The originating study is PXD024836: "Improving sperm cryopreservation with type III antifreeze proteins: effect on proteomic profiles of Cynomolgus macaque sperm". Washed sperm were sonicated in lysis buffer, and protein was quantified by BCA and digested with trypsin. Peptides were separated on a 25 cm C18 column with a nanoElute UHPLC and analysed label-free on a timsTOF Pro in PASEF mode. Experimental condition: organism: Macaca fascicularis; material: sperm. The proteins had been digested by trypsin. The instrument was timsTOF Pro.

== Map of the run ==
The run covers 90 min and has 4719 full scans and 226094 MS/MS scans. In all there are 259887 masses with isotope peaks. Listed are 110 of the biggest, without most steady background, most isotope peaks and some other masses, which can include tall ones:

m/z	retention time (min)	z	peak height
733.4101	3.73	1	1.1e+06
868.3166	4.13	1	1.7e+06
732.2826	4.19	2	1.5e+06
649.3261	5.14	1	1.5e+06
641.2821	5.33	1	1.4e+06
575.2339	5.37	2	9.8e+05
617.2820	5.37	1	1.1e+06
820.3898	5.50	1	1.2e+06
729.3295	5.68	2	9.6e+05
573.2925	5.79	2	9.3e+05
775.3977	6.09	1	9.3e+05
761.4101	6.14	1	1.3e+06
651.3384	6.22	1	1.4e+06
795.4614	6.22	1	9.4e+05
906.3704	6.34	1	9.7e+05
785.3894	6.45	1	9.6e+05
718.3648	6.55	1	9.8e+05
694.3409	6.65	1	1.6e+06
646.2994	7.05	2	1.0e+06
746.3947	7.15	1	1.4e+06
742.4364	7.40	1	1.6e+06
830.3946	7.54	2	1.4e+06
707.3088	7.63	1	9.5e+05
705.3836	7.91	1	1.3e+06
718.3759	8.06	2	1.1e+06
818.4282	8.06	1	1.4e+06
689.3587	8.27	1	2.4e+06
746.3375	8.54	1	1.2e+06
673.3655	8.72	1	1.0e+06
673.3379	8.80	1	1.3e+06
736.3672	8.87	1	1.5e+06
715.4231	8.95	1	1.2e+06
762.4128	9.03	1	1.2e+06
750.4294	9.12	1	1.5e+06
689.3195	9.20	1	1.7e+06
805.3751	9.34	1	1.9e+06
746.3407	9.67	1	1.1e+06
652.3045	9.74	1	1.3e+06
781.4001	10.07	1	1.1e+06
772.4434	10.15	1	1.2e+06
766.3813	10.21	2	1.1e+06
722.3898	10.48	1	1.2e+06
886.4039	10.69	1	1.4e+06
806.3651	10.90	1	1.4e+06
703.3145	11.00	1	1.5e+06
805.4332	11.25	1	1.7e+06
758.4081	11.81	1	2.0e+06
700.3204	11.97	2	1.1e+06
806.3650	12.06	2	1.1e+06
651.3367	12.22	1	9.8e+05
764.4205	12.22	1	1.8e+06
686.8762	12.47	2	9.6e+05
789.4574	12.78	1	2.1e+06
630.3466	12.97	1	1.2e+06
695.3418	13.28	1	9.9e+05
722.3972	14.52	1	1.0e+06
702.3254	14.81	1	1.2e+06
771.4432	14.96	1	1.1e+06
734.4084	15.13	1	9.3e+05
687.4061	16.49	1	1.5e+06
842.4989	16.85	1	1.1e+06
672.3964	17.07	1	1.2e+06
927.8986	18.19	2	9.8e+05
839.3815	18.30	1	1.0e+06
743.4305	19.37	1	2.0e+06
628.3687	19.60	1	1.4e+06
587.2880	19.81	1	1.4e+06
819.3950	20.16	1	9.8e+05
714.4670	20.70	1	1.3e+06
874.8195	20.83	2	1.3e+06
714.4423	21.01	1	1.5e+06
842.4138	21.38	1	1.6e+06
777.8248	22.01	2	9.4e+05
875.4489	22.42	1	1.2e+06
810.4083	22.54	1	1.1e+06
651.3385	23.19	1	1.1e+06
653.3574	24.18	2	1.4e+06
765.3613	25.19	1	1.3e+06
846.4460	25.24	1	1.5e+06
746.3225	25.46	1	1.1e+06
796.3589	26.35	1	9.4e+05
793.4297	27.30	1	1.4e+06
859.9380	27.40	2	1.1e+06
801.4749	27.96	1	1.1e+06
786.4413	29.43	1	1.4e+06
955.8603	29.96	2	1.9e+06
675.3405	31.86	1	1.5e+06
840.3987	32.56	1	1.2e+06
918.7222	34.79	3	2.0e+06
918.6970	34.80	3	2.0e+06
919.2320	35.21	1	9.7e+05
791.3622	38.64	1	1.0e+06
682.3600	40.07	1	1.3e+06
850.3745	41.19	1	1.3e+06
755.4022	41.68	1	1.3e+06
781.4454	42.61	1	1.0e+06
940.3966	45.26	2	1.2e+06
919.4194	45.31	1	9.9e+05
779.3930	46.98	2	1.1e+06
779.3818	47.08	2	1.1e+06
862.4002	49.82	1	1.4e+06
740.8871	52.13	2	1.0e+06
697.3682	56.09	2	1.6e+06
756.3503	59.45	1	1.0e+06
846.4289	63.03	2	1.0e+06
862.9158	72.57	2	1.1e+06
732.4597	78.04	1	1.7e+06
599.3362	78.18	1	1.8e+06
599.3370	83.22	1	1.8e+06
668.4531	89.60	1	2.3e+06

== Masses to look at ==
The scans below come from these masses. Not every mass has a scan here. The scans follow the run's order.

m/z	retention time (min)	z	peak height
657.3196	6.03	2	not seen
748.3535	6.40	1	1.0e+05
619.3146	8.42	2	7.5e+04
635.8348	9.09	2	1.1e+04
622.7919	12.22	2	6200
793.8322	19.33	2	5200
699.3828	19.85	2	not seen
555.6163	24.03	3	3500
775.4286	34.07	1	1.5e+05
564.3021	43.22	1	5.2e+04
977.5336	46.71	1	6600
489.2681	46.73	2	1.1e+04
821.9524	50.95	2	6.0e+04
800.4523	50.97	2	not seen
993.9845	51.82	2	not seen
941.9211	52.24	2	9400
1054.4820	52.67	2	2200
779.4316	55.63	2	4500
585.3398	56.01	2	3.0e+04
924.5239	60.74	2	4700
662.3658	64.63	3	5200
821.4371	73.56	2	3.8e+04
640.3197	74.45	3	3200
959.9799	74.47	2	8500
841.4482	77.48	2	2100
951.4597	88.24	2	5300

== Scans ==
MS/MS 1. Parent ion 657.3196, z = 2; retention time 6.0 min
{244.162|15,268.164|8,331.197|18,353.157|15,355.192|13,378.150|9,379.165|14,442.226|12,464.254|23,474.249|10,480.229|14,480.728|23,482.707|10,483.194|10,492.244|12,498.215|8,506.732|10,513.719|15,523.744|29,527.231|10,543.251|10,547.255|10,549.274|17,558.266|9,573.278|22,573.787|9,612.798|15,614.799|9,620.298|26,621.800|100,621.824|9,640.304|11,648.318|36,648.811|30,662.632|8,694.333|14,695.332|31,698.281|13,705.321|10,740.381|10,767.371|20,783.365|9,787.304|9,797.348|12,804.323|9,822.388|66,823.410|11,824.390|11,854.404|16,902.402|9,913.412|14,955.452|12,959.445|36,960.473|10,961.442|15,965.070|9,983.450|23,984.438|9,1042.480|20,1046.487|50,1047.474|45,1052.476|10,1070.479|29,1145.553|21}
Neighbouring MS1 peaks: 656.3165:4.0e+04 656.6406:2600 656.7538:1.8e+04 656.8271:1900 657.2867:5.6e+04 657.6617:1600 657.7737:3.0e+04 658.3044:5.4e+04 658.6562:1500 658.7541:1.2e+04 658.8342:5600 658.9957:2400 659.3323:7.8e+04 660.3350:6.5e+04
Candidate: APVSHQFSESPK (confident, 99%)
What each peak is:
ion	m/z
y2	244.162
y3	331.197
y6	694.333
y7	822.388
y8	959.445
y8²⁺	480.229
y9	1046.487
y9²⁺	523.744
y10	1145.553
y10²⁺	573.278
y11²⁺	621.800
b3	268.164
b4	355.192
b5	492.244
b6	620.298
b7	767.371
b8	854.404
b9	983.450
b10	1070.479
y4-H2O	442.226
y11-H2O²⁺	612.798
b5-H2O	474.249
b10-H2O	1052.476
b10-NH3²⁺	527.231
a5	464.254
a9	955.452
a10	1042.480
precursor-H2O²⁺	648.318
precursor-NH3²⁺	648.811
internal PVSHQ	549.274

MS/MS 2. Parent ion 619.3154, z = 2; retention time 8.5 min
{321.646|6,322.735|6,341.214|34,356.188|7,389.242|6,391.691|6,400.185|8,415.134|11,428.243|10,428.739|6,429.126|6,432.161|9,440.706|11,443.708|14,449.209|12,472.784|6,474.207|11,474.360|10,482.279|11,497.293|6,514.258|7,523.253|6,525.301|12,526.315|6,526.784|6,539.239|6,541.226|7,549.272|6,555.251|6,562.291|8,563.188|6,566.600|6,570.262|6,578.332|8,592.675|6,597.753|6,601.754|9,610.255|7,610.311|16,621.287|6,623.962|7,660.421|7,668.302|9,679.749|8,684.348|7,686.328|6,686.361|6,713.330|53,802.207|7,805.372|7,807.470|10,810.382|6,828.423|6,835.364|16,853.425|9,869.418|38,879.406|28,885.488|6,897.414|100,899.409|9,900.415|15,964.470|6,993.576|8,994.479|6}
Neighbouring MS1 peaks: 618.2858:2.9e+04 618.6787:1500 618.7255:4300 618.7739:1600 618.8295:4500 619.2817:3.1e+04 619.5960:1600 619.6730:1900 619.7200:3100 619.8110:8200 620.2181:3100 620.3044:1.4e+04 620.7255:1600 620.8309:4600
Candidate: C[Carbamidomethyl]DRPLAPSPPK (confident, 99%)
What each peak is:
ion	m/z
y3	341.214
y4	428.243
y5	525.301
b3	432.161
b5²⁺	321.646
b6	713.330
b7	810.382
b8	897.414
b8²⁺	449.209
y9-H2O²⁺	472.784
b3-NH3	415.134
b8-H2O	879.406
a8	869.418
precursor-H2O²⁺	610.311

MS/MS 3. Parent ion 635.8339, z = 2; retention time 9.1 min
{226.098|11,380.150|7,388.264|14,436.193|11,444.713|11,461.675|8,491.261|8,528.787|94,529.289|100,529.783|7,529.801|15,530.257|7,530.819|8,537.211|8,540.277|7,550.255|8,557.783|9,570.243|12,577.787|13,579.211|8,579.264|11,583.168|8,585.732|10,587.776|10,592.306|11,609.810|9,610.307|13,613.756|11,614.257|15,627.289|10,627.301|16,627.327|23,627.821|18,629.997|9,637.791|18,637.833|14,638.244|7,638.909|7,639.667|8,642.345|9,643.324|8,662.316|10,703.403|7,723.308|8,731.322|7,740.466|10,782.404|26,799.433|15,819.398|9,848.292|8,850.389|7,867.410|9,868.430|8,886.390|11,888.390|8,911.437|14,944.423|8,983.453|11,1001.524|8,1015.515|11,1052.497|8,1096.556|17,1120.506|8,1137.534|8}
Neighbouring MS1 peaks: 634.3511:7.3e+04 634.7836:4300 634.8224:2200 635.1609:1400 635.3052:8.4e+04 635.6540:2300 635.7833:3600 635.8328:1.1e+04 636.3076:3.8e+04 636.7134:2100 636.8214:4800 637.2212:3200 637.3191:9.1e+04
Candidate: VDKEEERPLR (tentative, 50%); or none of these (tentative, 50%)
What each peak is:
ion	m/z
y6	799.433
y8²⁺	528.787
b9	1096.556
y6-NH3	782.404
y9-NH3²⁺	577.787
b7-H2O	868.430
b9-NH3²⁺	540.277
precursor-NH3²⁺	627.327
y8²⁺+i	529.289

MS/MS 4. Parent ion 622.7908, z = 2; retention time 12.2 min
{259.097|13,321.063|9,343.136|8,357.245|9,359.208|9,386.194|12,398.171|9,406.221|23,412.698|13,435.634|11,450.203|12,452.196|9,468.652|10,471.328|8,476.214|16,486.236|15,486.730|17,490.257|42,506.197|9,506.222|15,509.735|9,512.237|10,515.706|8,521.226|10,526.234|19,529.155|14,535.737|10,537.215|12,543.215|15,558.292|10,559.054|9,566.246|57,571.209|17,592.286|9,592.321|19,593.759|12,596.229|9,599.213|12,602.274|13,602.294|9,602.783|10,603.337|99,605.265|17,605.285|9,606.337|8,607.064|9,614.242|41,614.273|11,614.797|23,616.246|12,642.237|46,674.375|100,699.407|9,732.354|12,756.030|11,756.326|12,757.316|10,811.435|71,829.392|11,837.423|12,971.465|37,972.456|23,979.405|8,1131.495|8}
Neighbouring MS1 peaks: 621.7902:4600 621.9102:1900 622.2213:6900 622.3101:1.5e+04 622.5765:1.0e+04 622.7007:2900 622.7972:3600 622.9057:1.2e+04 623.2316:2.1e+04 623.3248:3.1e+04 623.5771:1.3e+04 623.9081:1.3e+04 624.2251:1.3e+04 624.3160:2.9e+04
Candidate: LC[Carbamidomethyl]C[Carbamidomethyl]HAISLDR (confident, 99%)
What each peak is:
ion	m/z
y4	490.257
y5	603.337
y6	674.375
y7	811.435
y7²⁺	406.221
y8	971.465
y8²⁺	486.236
y9	1131.495
y9²⁺	566.246
b4	571.209
b5	642.237
b9²⁺	535.737
y3-NH3	386.194
a4	543.215
precursor-NH3²⁺	614.273
internal C[Carbamidomethyl]C[Carbamidomethyl]	321.063

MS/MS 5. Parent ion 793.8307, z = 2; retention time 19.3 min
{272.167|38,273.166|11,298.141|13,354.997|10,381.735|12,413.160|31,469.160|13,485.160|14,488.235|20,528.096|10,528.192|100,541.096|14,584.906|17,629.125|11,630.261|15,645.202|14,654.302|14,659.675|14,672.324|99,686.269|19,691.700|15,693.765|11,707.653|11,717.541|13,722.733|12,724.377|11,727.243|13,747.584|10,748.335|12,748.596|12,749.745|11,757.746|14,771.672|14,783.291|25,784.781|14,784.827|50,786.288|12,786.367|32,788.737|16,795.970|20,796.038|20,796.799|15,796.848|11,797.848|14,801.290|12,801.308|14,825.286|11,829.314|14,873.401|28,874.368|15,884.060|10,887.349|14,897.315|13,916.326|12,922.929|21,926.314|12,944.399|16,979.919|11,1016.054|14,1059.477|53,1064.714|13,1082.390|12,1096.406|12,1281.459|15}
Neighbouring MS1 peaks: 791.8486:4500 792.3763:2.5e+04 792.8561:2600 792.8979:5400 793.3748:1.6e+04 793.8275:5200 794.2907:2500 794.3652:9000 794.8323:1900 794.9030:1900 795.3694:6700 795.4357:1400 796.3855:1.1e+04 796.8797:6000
Candidate: PEADDWSNPSSEPR (confident, 99%)
What each peak is:
ion	m/z
y2	272.167
y4	488.235
y6	672.324
y7	786.367
y8	873.401
y9	1059.477
b3	298.141
b4	413.160
b5	528.192
b7	801.308
b7-H2O	783.291
b8-H2O	897.315
b10-NH3	1082.390
precursor-H2O²⁺	784.827

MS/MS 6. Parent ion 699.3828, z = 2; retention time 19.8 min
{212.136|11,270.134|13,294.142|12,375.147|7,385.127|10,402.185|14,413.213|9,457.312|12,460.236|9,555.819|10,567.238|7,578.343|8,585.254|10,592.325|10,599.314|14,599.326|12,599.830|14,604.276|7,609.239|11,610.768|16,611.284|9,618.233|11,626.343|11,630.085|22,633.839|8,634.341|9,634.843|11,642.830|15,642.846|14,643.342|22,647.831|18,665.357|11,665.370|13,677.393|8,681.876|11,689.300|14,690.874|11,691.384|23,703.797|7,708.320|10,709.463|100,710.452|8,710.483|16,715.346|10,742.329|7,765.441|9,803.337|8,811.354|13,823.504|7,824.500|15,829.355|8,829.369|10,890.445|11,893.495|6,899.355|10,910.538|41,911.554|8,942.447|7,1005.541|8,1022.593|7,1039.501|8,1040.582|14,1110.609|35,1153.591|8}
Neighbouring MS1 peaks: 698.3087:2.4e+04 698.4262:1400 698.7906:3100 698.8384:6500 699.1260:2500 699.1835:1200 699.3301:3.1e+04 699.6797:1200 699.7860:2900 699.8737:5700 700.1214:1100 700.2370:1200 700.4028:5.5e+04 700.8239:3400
Candidate: LSSAESNPRPIVK (confident, 99%)
What each peak is:
ion	m/z
y6	709.463
y7	823.504
y8	910.538
y10	1110.609
y10²⁺	555.819
y11²⁺	599.326
y12²⁺	642.846
b7	689.300
b9	942.447
b10	1039.501
y8-NH3	893.495
y12-H2O²⁺	633.839
precursor-NH3²⁺	690.874
internal SSAE	375.147
y11²⁺+i	599.830
y12-H2O²⁺+i	634.341
y12-H2O²⁺+2i	634.843

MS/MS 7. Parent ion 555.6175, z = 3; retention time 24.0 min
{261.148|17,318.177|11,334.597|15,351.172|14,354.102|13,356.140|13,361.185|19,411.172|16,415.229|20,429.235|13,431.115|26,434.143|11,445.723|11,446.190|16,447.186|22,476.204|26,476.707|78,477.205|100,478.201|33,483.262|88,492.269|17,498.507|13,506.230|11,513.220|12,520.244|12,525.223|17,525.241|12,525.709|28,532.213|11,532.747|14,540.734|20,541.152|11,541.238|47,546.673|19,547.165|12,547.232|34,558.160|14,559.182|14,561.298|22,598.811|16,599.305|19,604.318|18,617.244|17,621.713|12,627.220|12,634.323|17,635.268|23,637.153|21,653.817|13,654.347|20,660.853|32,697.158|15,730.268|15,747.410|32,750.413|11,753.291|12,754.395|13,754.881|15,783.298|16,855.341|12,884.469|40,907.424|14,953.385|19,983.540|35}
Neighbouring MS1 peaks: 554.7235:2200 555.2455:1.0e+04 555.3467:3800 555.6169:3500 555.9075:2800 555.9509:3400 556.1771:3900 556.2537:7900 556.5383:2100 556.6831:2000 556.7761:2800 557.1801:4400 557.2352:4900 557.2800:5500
Candidate: ASGELSHVHIQSMLR (fairly confident, 90%)
What each peak is:
ion	m/z
y5	634.323
y6	747.410
y7	884.469
y8	983.540
y8²⁺	492.269
y10²⁺	604.318
y11²⁺	660.853
y8-H2O²⁺	483.262

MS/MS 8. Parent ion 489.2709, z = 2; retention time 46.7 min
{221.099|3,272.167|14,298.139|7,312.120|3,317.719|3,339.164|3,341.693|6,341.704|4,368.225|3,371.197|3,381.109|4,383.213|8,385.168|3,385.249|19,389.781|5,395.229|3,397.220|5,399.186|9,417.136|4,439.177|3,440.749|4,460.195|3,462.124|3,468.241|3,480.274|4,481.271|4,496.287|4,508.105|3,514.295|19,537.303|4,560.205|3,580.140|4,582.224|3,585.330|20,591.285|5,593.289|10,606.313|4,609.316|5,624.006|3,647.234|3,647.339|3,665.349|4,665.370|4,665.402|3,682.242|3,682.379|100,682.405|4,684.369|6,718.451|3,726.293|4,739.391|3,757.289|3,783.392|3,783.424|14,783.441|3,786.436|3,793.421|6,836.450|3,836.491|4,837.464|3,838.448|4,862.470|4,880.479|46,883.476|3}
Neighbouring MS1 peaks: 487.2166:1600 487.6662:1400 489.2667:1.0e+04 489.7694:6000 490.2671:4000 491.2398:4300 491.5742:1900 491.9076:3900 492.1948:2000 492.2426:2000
Candidate: PPTPAEIPR (confident, 99%)
What each peak is:
ion	m/z
y2	272.167
y3	385.249
y4	514.295
y5	585.330
y6	682.379
y6²⁺	341.693
y7	783.441
y8	880.479
y8²⁺	440.749
b6	593.289
y3-NH3	368.225
y4-H2O	496.287
y6-NH3	665.370
y7-H2O²⁺	383.213
y8-H2O	862.470
precursor-H2O²⁺	480.274
internal PAE	298.139
internal TPAE	399.186
internal PTPAEI	609.316

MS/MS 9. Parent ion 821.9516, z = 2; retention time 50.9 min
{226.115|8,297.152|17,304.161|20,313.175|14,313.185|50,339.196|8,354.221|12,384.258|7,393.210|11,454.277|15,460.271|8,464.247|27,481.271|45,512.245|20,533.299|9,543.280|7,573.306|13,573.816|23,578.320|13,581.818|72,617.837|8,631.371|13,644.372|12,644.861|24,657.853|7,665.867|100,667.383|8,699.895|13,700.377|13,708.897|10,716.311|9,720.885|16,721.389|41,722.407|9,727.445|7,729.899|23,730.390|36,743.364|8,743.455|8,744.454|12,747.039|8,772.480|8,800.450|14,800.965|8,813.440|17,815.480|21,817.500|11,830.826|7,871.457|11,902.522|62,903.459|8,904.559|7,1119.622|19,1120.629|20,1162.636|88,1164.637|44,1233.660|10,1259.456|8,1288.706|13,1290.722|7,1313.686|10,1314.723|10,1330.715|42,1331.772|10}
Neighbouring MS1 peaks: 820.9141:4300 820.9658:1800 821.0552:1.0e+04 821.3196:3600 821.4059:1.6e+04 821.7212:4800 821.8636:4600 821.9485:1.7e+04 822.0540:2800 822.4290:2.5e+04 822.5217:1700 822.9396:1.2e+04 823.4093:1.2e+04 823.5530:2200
Candidate: LAQPAPYSAIK[Carbamyl]EAIK (fairly confident, 90%)
What each peak is:
ion	m/z
y4	460.271
y5	631.371
y6	744.454
y7	815.480
y8	902.522
y9²⁺	533.299
y10	1162.636
y10²⁺	581.818
y11	1233.660
y12	1330.715
y12²⁺	665.867
y13²⁺	729.899
b3	313.185
b5	481.271
b6	578.320
y6-NH3	727.445
y10-NH3²⁺	573.306
y12-NH3	1313.686
y13-H2O²⁺	720.885
y13-NH3²⁺	721.389
b4-NH3	393.210
b5-NH3	464.247
precursor-NH3²⁺	813.440
internal QP	226.115
internal AQP	297.152

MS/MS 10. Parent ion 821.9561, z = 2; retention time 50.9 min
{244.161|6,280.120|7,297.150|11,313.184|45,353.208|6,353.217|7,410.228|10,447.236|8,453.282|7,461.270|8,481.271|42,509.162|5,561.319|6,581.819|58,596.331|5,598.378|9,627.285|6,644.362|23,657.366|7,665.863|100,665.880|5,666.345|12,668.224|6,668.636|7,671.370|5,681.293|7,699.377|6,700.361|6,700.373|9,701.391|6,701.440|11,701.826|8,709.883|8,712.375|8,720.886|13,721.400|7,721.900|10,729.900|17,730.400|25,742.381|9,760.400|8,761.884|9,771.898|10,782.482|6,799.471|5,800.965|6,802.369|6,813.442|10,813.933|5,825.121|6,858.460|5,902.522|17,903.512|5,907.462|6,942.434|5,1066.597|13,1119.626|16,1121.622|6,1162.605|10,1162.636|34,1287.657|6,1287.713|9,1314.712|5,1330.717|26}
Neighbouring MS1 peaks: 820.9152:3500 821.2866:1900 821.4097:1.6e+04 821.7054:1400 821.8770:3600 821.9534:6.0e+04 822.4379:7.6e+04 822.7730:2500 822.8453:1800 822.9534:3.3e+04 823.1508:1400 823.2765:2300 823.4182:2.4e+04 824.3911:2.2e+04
Candidate: LAQPAPYSAIKEAIK[Carbamyl] (doubtful, 20%); or LAQPAPYSAIK[Carbamyl]EAIK (doubtful, 20%); or none of these (tentative, 60%)
The peaks do not settle the modification site.
What each peak is, taking the likeliest candidate:
ion	m/z
y8	902.522
y10	1162.636
y10²⁺	581.819
y12	1330.717
y12²⁺	665.863
y13²⁺	729.900
b3	313.184
b4	410.228
b5	481.271
y13-H2O²⁺	720.886
precursor-NH3²⁺	813.442
internal AQP	297.150
y13²⁺+i	730.400

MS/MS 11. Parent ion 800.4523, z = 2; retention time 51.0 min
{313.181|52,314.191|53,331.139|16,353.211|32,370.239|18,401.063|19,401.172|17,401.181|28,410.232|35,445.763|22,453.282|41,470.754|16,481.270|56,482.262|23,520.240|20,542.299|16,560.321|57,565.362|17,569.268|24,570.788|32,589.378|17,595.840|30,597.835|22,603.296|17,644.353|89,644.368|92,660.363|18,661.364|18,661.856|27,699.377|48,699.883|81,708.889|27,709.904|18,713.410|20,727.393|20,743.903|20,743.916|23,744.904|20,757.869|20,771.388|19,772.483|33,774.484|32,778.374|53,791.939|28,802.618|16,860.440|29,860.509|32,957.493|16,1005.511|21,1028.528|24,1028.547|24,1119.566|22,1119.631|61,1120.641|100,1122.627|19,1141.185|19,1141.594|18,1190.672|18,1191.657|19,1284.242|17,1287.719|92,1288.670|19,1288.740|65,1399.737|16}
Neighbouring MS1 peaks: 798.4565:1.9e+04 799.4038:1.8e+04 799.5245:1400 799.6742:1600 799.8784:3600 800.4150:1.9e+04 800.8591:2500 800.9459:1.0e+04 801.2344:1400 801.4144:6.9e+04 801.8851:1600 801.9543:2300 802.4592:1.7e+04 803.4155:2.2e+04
Compared with scan 9, this peptide measures about 43.00 Da lighter. Shared peaks include that scan's b3 and b5. Shifted by that mass, divided by the ion's charge: that scan's y7 to 772.483, y10 to 1119.631, y10²⁺ to 560.321, y11 to 1190.672, y12 to 1287.719.
Candidate: LAQPAPYSAIKEAIK (fairly confident, 90%)
What each peak is:
ion	m/z
y7	772.483
y10	1119.631
y10²⁺	560.321
y11	1190.672
y11²⁺	595.840
y12	1287.719
y12²⁺	644.368
y14²⁺	743.916
b3	313.181
b4	410.232
b5	481.270
b14²⁺	727.393
y13-H2O²⁺	699.377
y13-NH3²⁺	699.883
b11-H2O	1122.627
b13-H2O²⁺	661.856
a5	453.282
precursor-NH3²⁺	791.939
internal PYSAIK	660.363

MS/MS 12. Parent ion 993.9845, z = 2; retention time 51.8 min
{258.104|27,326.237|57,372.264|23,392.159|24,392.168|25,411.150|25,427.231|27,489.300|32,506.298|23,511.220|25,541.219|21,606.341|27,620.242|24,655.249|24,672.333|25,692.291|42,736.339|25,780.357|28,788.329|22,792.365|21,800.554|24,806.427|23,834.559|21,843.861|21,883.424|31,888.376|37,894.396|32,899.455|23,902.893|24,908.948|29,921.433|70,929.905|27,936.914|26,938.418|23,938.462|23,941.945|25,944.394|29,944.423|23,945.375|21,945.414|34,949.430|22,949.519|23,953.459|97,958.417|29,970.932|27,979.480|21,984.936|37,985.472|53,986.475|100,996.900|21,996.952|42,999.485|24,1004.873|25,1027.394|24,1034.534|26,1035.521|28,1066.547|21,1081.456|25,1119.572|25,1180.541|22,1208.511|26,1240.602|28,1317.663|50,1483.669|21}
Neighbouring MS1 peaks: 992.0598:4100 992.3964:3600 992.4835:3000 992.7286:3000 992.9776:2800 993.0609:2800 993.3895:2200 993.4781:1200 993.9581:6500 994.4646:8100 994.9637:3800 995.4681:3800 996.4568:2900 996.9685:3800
Candidate: unidentified

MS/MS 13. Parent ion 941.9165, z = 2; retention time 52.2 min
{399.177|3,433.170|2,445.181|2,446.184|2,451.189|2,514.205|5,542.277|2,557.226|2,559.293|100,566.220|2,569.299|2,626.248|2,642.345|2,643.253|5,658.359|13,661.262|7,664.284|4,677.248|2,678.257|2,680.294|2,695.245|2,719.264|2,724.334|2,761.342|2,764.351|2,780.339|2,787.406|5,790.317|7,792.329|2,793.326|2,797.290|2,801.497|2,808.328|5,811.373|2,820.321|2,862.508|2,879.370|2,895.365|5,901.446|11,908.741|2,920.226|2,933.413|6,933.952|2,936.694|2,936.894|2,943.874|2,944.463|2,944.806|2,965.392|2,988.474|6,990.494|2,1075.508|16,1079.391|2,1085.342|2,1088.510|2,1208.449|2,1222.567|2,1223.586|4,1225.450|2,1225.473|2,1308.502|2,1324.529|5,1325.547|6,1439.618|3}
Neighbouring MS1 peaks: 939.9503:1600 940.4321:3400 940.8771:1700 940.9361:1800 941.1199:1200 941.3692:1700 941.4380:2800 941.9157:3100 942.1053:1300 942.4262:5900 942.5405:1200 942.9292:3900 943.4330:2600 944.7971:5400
Candidate: EDLSSEFSSNEVPWTR (fairly confident, 90%)
What each peak is:
ion	m/z
y4	559.293
y5	658.359
y6	787.406
y7	901.446
y8	988.474
y9	1075.508
y10	1222.567
b6	661.262
b7	808.328
b8	895.365
b11	1225.473
b12	1324.529
y14-NH3²⁺	811.373
b5-H2O	514.205
b6-H2O	643.253
b7-H2O	790.317
b10-NH3	1079.391
b11-NH3	1208.449
precursor-NH3²⁺	933.413

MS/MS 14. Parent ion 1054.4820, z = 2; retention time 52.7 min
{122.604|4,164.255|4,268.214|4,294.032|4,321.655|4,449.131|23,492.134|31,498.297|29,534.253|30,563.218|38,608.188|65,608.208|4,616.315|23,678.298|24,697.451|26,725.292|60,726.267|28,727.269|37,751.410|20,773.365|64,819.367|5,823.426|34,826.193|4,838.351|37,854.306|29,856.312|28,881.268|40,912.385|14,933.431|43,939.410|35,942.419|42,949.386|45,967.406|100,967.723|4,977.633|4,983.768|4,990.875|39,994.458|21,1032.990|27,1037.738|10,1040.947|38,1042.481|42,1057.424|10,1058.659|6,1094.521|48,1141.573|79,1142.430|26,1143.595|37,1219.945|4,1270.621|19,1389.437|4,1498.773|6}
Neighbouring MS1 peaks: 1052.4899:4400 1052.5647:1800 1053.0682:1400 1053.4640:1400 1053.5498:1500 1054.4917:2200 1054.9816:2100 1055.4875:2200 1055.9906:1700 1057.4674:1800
Candidate: YIDSMDLEPITSQEDPVR (tentative, 60%); or none of these (tentative, 40%)
What each peak is:
ion	m/z
y10	1141.573
y11	1270.621
b6	725.292
b7	838.351
b8	967.406
b8-H2O	949.386
a8	939.410
internal DSMD	449.131

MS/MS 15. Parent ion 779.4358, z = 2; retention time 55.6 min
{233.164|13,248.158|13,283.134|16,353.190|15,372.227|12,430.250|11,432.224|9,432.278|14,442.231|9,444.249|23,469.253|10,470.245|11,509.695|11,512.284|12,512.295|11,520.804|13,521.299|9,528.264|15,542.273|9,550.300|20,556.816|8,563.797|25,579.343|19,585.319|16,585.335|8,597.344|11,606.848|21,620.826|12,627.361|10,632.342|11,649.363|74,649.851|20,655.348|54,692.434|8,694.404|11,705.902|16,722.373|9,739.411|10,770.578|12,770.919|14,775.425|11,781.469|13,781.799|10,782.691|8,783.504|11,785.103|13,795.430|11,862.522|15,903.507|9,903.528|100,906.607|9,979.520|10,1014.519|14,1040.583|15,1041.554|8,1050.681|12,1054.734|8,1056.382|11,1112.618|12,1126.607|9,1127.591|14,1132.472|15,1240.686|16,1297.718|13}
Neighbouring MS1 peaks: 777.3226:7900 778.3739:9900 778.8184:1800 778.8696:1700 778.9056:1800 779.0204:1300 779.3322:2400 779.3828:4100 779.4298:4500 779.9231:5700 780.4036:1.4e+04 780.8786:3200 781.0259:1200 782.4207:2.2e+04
Candidate: FISVAHPNLFIATK (confident, 99%)
What each peak is:
ion	m/z
y2	248.158
y4	432.278
y5	579.343
y6	692.434
y8	903.528
y9	1040.583
y9²⁺	520.804
y12	1297.718
y12²⁺	649.363
y13²⁺	705.902
b6	655.348
b9	979.520
b10	1126.607
b10²⁺	563.797
y9-NH3²⁺	512.284
y11-NH3²⁺	597.344
a2	233.164
precursor-NH3²⁺	770.919
internal PNLFI	585.335

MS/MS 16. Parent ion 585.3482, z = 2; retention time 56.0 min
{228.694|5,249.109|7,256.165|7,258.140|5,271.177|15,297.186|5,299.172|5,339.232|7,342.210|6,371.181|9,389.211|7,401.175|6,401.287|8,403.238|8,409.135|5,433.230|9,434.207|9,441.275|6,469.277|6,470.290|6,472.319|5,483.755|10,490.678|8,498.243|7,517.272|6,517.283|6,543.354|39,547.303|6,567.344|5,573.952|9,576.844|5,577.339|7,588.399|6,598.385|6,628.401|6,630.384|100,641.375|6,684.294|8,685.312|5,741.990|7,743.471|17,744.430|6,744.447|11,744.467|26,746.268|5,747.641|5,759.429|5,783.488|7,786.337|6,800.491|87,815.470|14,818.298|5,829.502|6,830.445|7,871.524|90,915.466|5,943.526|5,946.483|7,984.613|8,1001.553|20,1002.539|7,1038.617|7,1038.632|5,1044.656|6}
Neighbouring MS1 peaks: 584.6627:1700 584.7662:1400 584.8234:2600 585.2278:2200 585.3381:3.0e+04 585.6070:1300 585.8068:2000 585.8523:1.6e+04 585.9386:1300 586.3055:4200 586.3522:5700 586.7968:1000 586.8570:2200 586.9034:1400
Candidate: AGGLAGLSAALLR (confident, 99%)
What each peak is:
ion	m/z
y3	401.287
y4	472.319
y5	543.354
y6	630.384
y7	743.471
y8	800.491
y9	871.524
y10	984.613
b4	299.172
y2-NH3	271.177
precursor-NH3²⁺	576.844
internal AAL	256.165

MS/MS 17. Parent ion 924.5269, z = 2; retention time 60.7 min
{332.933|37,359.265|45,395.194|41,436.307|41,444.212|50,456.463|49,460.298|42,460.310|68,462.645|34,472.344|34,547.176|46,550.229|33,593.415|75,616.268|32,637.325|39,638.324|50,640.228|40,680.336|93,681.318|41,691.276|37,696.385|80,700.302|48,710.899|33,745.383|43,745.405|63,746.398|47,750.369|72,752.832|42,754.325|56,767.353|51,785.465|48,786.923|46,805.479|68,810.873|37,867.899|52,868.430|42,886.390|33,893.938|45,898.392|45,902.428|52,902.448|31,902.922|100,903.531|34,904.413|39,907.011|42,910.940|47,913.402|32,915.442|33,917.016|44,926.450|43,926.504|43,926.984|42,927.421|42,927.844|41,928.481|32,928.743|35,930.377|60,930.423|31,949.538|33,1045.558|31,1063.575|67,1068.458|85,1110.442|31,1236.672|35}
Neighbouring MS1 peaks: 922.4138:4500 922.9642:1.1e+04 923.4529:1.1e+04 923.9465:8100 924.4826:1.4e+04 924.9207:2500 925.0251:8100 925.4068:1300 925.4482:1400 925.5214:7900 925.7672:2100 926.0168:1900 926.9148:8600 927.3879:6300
Candidate: PLIIRPDSGNPLDTVLK (tentative, 60%); or none of these (tentative, 40%)
What each peak is:
ion	m/z
y3	359.265
y4	460.310
y7	785.465
b5	593.415
b7	805.479
b9	949.538
b10	1063.575
b14²⁺	745.405
b10-H2O	1045.558

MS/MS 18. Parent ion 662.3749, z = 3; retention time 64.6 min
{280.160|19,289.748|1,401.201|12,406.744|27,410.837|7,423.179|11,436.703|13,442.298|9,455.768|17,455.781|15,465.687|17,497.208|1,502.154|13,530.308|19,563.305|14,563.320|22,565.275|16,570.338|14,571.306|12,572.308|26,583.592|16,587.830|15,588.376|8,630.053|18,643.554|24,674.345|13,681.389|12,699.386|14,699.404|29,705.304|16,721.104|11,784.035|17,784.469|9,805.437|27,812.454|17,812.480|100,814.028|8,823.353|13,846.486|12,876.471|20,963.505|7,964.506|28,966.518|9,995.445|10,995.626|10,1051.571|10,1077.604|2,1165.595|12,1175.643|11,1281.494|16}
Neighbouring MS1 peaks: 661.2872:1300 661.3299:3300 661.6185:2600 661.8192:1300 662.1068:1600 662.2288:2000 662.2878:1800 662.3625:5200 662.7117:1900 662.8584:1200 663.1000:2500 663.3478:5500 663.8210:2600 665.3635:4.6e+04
Candidate: KLSEIQIPISAELPAFTK (fairly confident, 90%)
What each peak is:
ion	m/z
y5	563.320
y7	805.437
y8	876.471
y9	963.505
b6	699.404
b7	812.480
b7²⁺	406.744
y13-NH3²⁺	699.386
b6-H2O	681.389
internal ISAE	401.201

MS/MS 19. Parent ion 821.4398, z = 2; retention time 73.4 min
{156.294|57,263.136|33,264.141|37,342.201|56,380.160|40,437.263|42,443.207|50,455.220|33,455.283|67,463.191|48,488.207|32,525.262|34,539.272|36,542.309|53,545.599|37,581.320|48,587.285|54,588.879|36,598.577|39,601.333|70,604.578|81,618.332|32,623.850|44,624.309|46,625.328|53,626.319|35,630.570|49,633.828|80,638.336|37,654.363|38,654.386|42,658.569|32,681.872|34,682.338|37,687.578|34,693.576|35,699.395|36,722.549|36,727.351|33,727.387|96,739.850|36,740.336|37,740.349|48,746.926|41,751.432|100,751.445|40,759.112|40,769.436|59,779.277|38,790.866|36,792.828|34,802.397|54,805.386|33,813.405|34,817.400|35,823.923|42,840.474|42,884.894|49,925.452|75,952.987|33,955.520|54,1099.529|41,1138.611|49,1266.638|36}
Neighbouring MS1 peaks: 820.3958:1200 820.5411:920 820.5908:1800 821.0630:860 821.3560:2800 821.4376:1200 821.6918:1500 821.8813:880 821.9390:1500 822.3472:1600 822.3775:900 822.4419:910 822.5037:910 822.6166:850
Candidate: EVILSGGAINSPQLLM (fairly confident, 85%); or none of these (doubtful, 15%)
What each peak is:
ion	m/z
y2	263.136
y5	601.333
y7	802.397
b3	342.201
b4	455.283
b5	542.309
b8	727.387
b9	840.474
b12	1138.611
b13	1266.638
b4-H2O	437.263
b6-H2O	581.320
b7-H2O	638.336
a8	699.395

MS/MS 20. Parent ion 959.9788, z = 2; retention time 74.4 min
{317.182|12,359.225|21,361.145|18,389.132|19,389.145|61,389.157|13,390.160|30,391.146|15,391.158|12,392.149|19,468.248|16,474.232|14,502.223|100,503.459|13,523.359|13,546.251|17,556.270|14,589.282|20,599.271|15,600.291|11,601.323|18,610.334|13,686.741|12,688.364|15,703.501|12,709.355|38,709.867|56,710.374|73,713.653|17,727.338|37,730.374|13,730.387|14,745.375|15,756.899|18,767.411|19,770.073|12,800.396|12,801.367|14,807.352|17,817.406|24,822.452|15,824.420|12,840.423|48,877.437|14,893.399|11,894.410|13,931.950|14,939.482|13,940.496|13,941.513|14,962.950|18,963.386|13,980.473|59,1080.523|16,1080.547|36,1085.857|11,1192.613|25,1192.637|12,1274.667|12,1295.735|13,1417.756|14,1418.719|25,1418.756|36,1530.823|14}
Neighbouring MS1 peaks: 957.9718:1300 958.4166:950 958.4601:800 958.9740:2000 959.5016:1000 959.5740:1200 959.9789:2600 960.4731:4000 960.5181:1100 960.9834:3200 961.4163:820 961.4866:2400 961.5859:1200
Candidate: C[Carbamidomethyl]DILPQLVYSLAEQNR (confident, 99%)
What each peak is:
ion	m/z
y4	546.251
y6	730.387
y7	817.406
y8	980.473
y10	1192.637
y12	1417.756
y13	1530.823
y14²⁺	822.452
b3	389.145
b4	502.223
b5	599.271
b6	727.338
b7	840.423
b8	939.482
y7-NH3	800.396
y13-H2O²⁺	756.899
a3	361.145
a4	474.232
internal PQLVYS	688.364

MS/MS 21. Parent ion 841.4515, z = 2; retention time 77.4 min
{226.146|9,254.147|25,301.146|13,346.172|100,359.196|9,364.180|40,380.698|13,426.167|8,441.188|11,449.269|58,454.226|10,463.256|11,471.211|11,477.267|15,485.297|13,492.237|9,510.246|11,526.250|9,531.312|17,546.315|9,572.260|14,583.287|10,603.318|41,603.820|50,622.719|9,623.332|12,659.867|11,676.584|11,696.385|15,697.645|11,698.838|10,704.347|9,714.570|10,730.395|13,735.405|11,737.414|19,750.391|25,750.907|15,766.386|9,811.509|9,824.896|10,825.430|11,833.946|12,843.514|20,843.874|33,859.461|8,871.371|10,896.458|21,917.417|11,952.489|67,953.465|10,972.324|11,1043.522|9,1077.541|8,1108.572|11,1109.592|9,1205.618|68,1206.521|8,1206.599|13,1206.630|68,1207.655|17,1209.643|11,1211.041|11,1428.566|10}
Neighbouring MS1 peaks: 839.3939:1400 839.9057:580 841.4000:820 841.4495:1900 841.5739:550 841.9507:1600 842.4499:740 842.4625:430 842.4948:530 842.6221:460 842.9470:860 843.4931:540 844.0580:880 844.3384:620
Candidate: LSYLPGVSELLEAYK (fairly confident, 90%)
What each peak is:
ion	m/z
y4	510.246
y5	623.332
y8	952.489
y10	1108.572
y11	1205.618
y11²⁺	603.318
y12²⁺	659.867
b3	364.180
b4	477.267
b7	730.395
y4-H2O	492.237
b3-H2O	346.172
a4	449.269
internal PGV	254.147
y11²⁺+i	603.820
y11+i	1206.630

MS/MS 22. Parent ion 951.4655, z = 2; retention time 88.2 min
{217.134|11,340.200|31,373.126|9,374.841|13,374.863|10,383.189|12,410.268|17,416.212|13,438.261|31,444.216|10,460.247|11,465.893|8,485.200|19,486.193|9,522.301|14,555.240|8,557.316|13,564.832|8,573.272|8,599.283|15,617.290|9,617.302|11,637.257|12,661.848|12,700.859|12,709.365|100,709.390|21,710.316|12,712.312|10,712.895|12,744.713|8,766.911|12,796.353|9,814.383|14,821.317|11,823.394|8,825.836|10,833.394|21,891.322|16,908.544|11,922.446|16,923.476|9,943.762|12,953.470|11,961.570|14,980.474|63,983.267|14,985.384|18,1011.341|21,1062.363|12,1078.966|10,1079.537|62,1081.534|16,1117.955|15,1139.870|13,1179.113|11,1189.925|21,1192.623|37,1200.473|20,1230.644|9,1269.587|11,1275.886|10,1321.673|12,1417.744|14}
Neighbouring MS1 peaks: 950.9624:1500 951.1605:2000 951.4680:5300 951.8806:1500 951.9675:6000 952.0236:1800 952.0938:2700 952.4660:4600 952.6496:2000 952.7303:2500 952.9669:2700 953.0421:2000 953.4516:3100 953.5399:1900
Candidate: C[Pyro-carbamidomethyl]DILPQLVYSLAEQNR (doubtful, 35%); or none of these (leaning, 65%)
What each peak is:
ion	m/z
y5	617.302
y8	980.474
y9	1079.537
y10	1192.623
y12	1417.744
y12²⁺	709.365
b4	485.200
b6	710.316
b7	823.394
b8	922.446
y5-H2O	599.283
y12-NH3²⁺	700.859

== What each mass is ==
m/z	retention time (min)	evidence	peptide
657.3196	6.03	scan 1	APVSHQFSESPK
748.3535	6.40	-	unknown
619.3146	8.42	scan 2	C[Carbamidomethyl]DRPLAPSPPK
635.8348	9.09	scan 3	VDKEEERPLR (only a guess)
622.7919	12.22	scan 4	LC[Carbamidomethyl]C[Carbamidomethyl]HAISLDR
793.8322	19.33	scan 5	PEADDWSNPSSEPR
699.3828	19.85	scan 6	LSSAESNPRPIVK
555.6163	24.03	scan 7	ASGELSHVHIQSMLR
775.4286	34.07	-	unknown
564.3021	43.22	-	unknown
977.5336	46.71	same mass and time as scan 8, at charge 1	PPTPAEIPR
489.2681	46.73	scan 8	PPTPAEIPR
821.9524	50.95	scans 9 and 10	LAQPAPYSAIK[Carbamyl]EAIK
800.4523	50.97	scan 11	LAQPAPYSAIKEAIK
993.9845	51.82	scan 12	unknown
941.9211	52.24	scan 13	EDLSSEFSSNEVPWTR
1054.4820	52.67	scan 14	YIDSMDLEPITSQEDPVR (uncertain)
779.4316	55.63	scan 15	FISVAHPNLFIATK
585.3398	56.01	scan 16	AGGLAGLSAALLR
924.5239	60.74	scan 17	PLIIRPDSGNPLDTVLK (uncertain)
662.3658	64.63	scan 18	KLSEIQIPISAELPAFTK
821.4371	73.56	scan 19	EVILSGGAINSPQLLM
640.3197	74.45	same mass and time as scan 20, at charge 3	C[Carbamidomethyl]DILPQLVYSLAEQNR
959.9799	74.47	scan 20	C[Carbamidomethyl]DILPQLVYSLAEQNR
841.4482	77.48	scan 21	LSYLPGVSELLEAYK
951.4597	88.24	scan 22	C[Pyro-carbamidomethyl]DILPQLVYSLAEQNR (only a guess)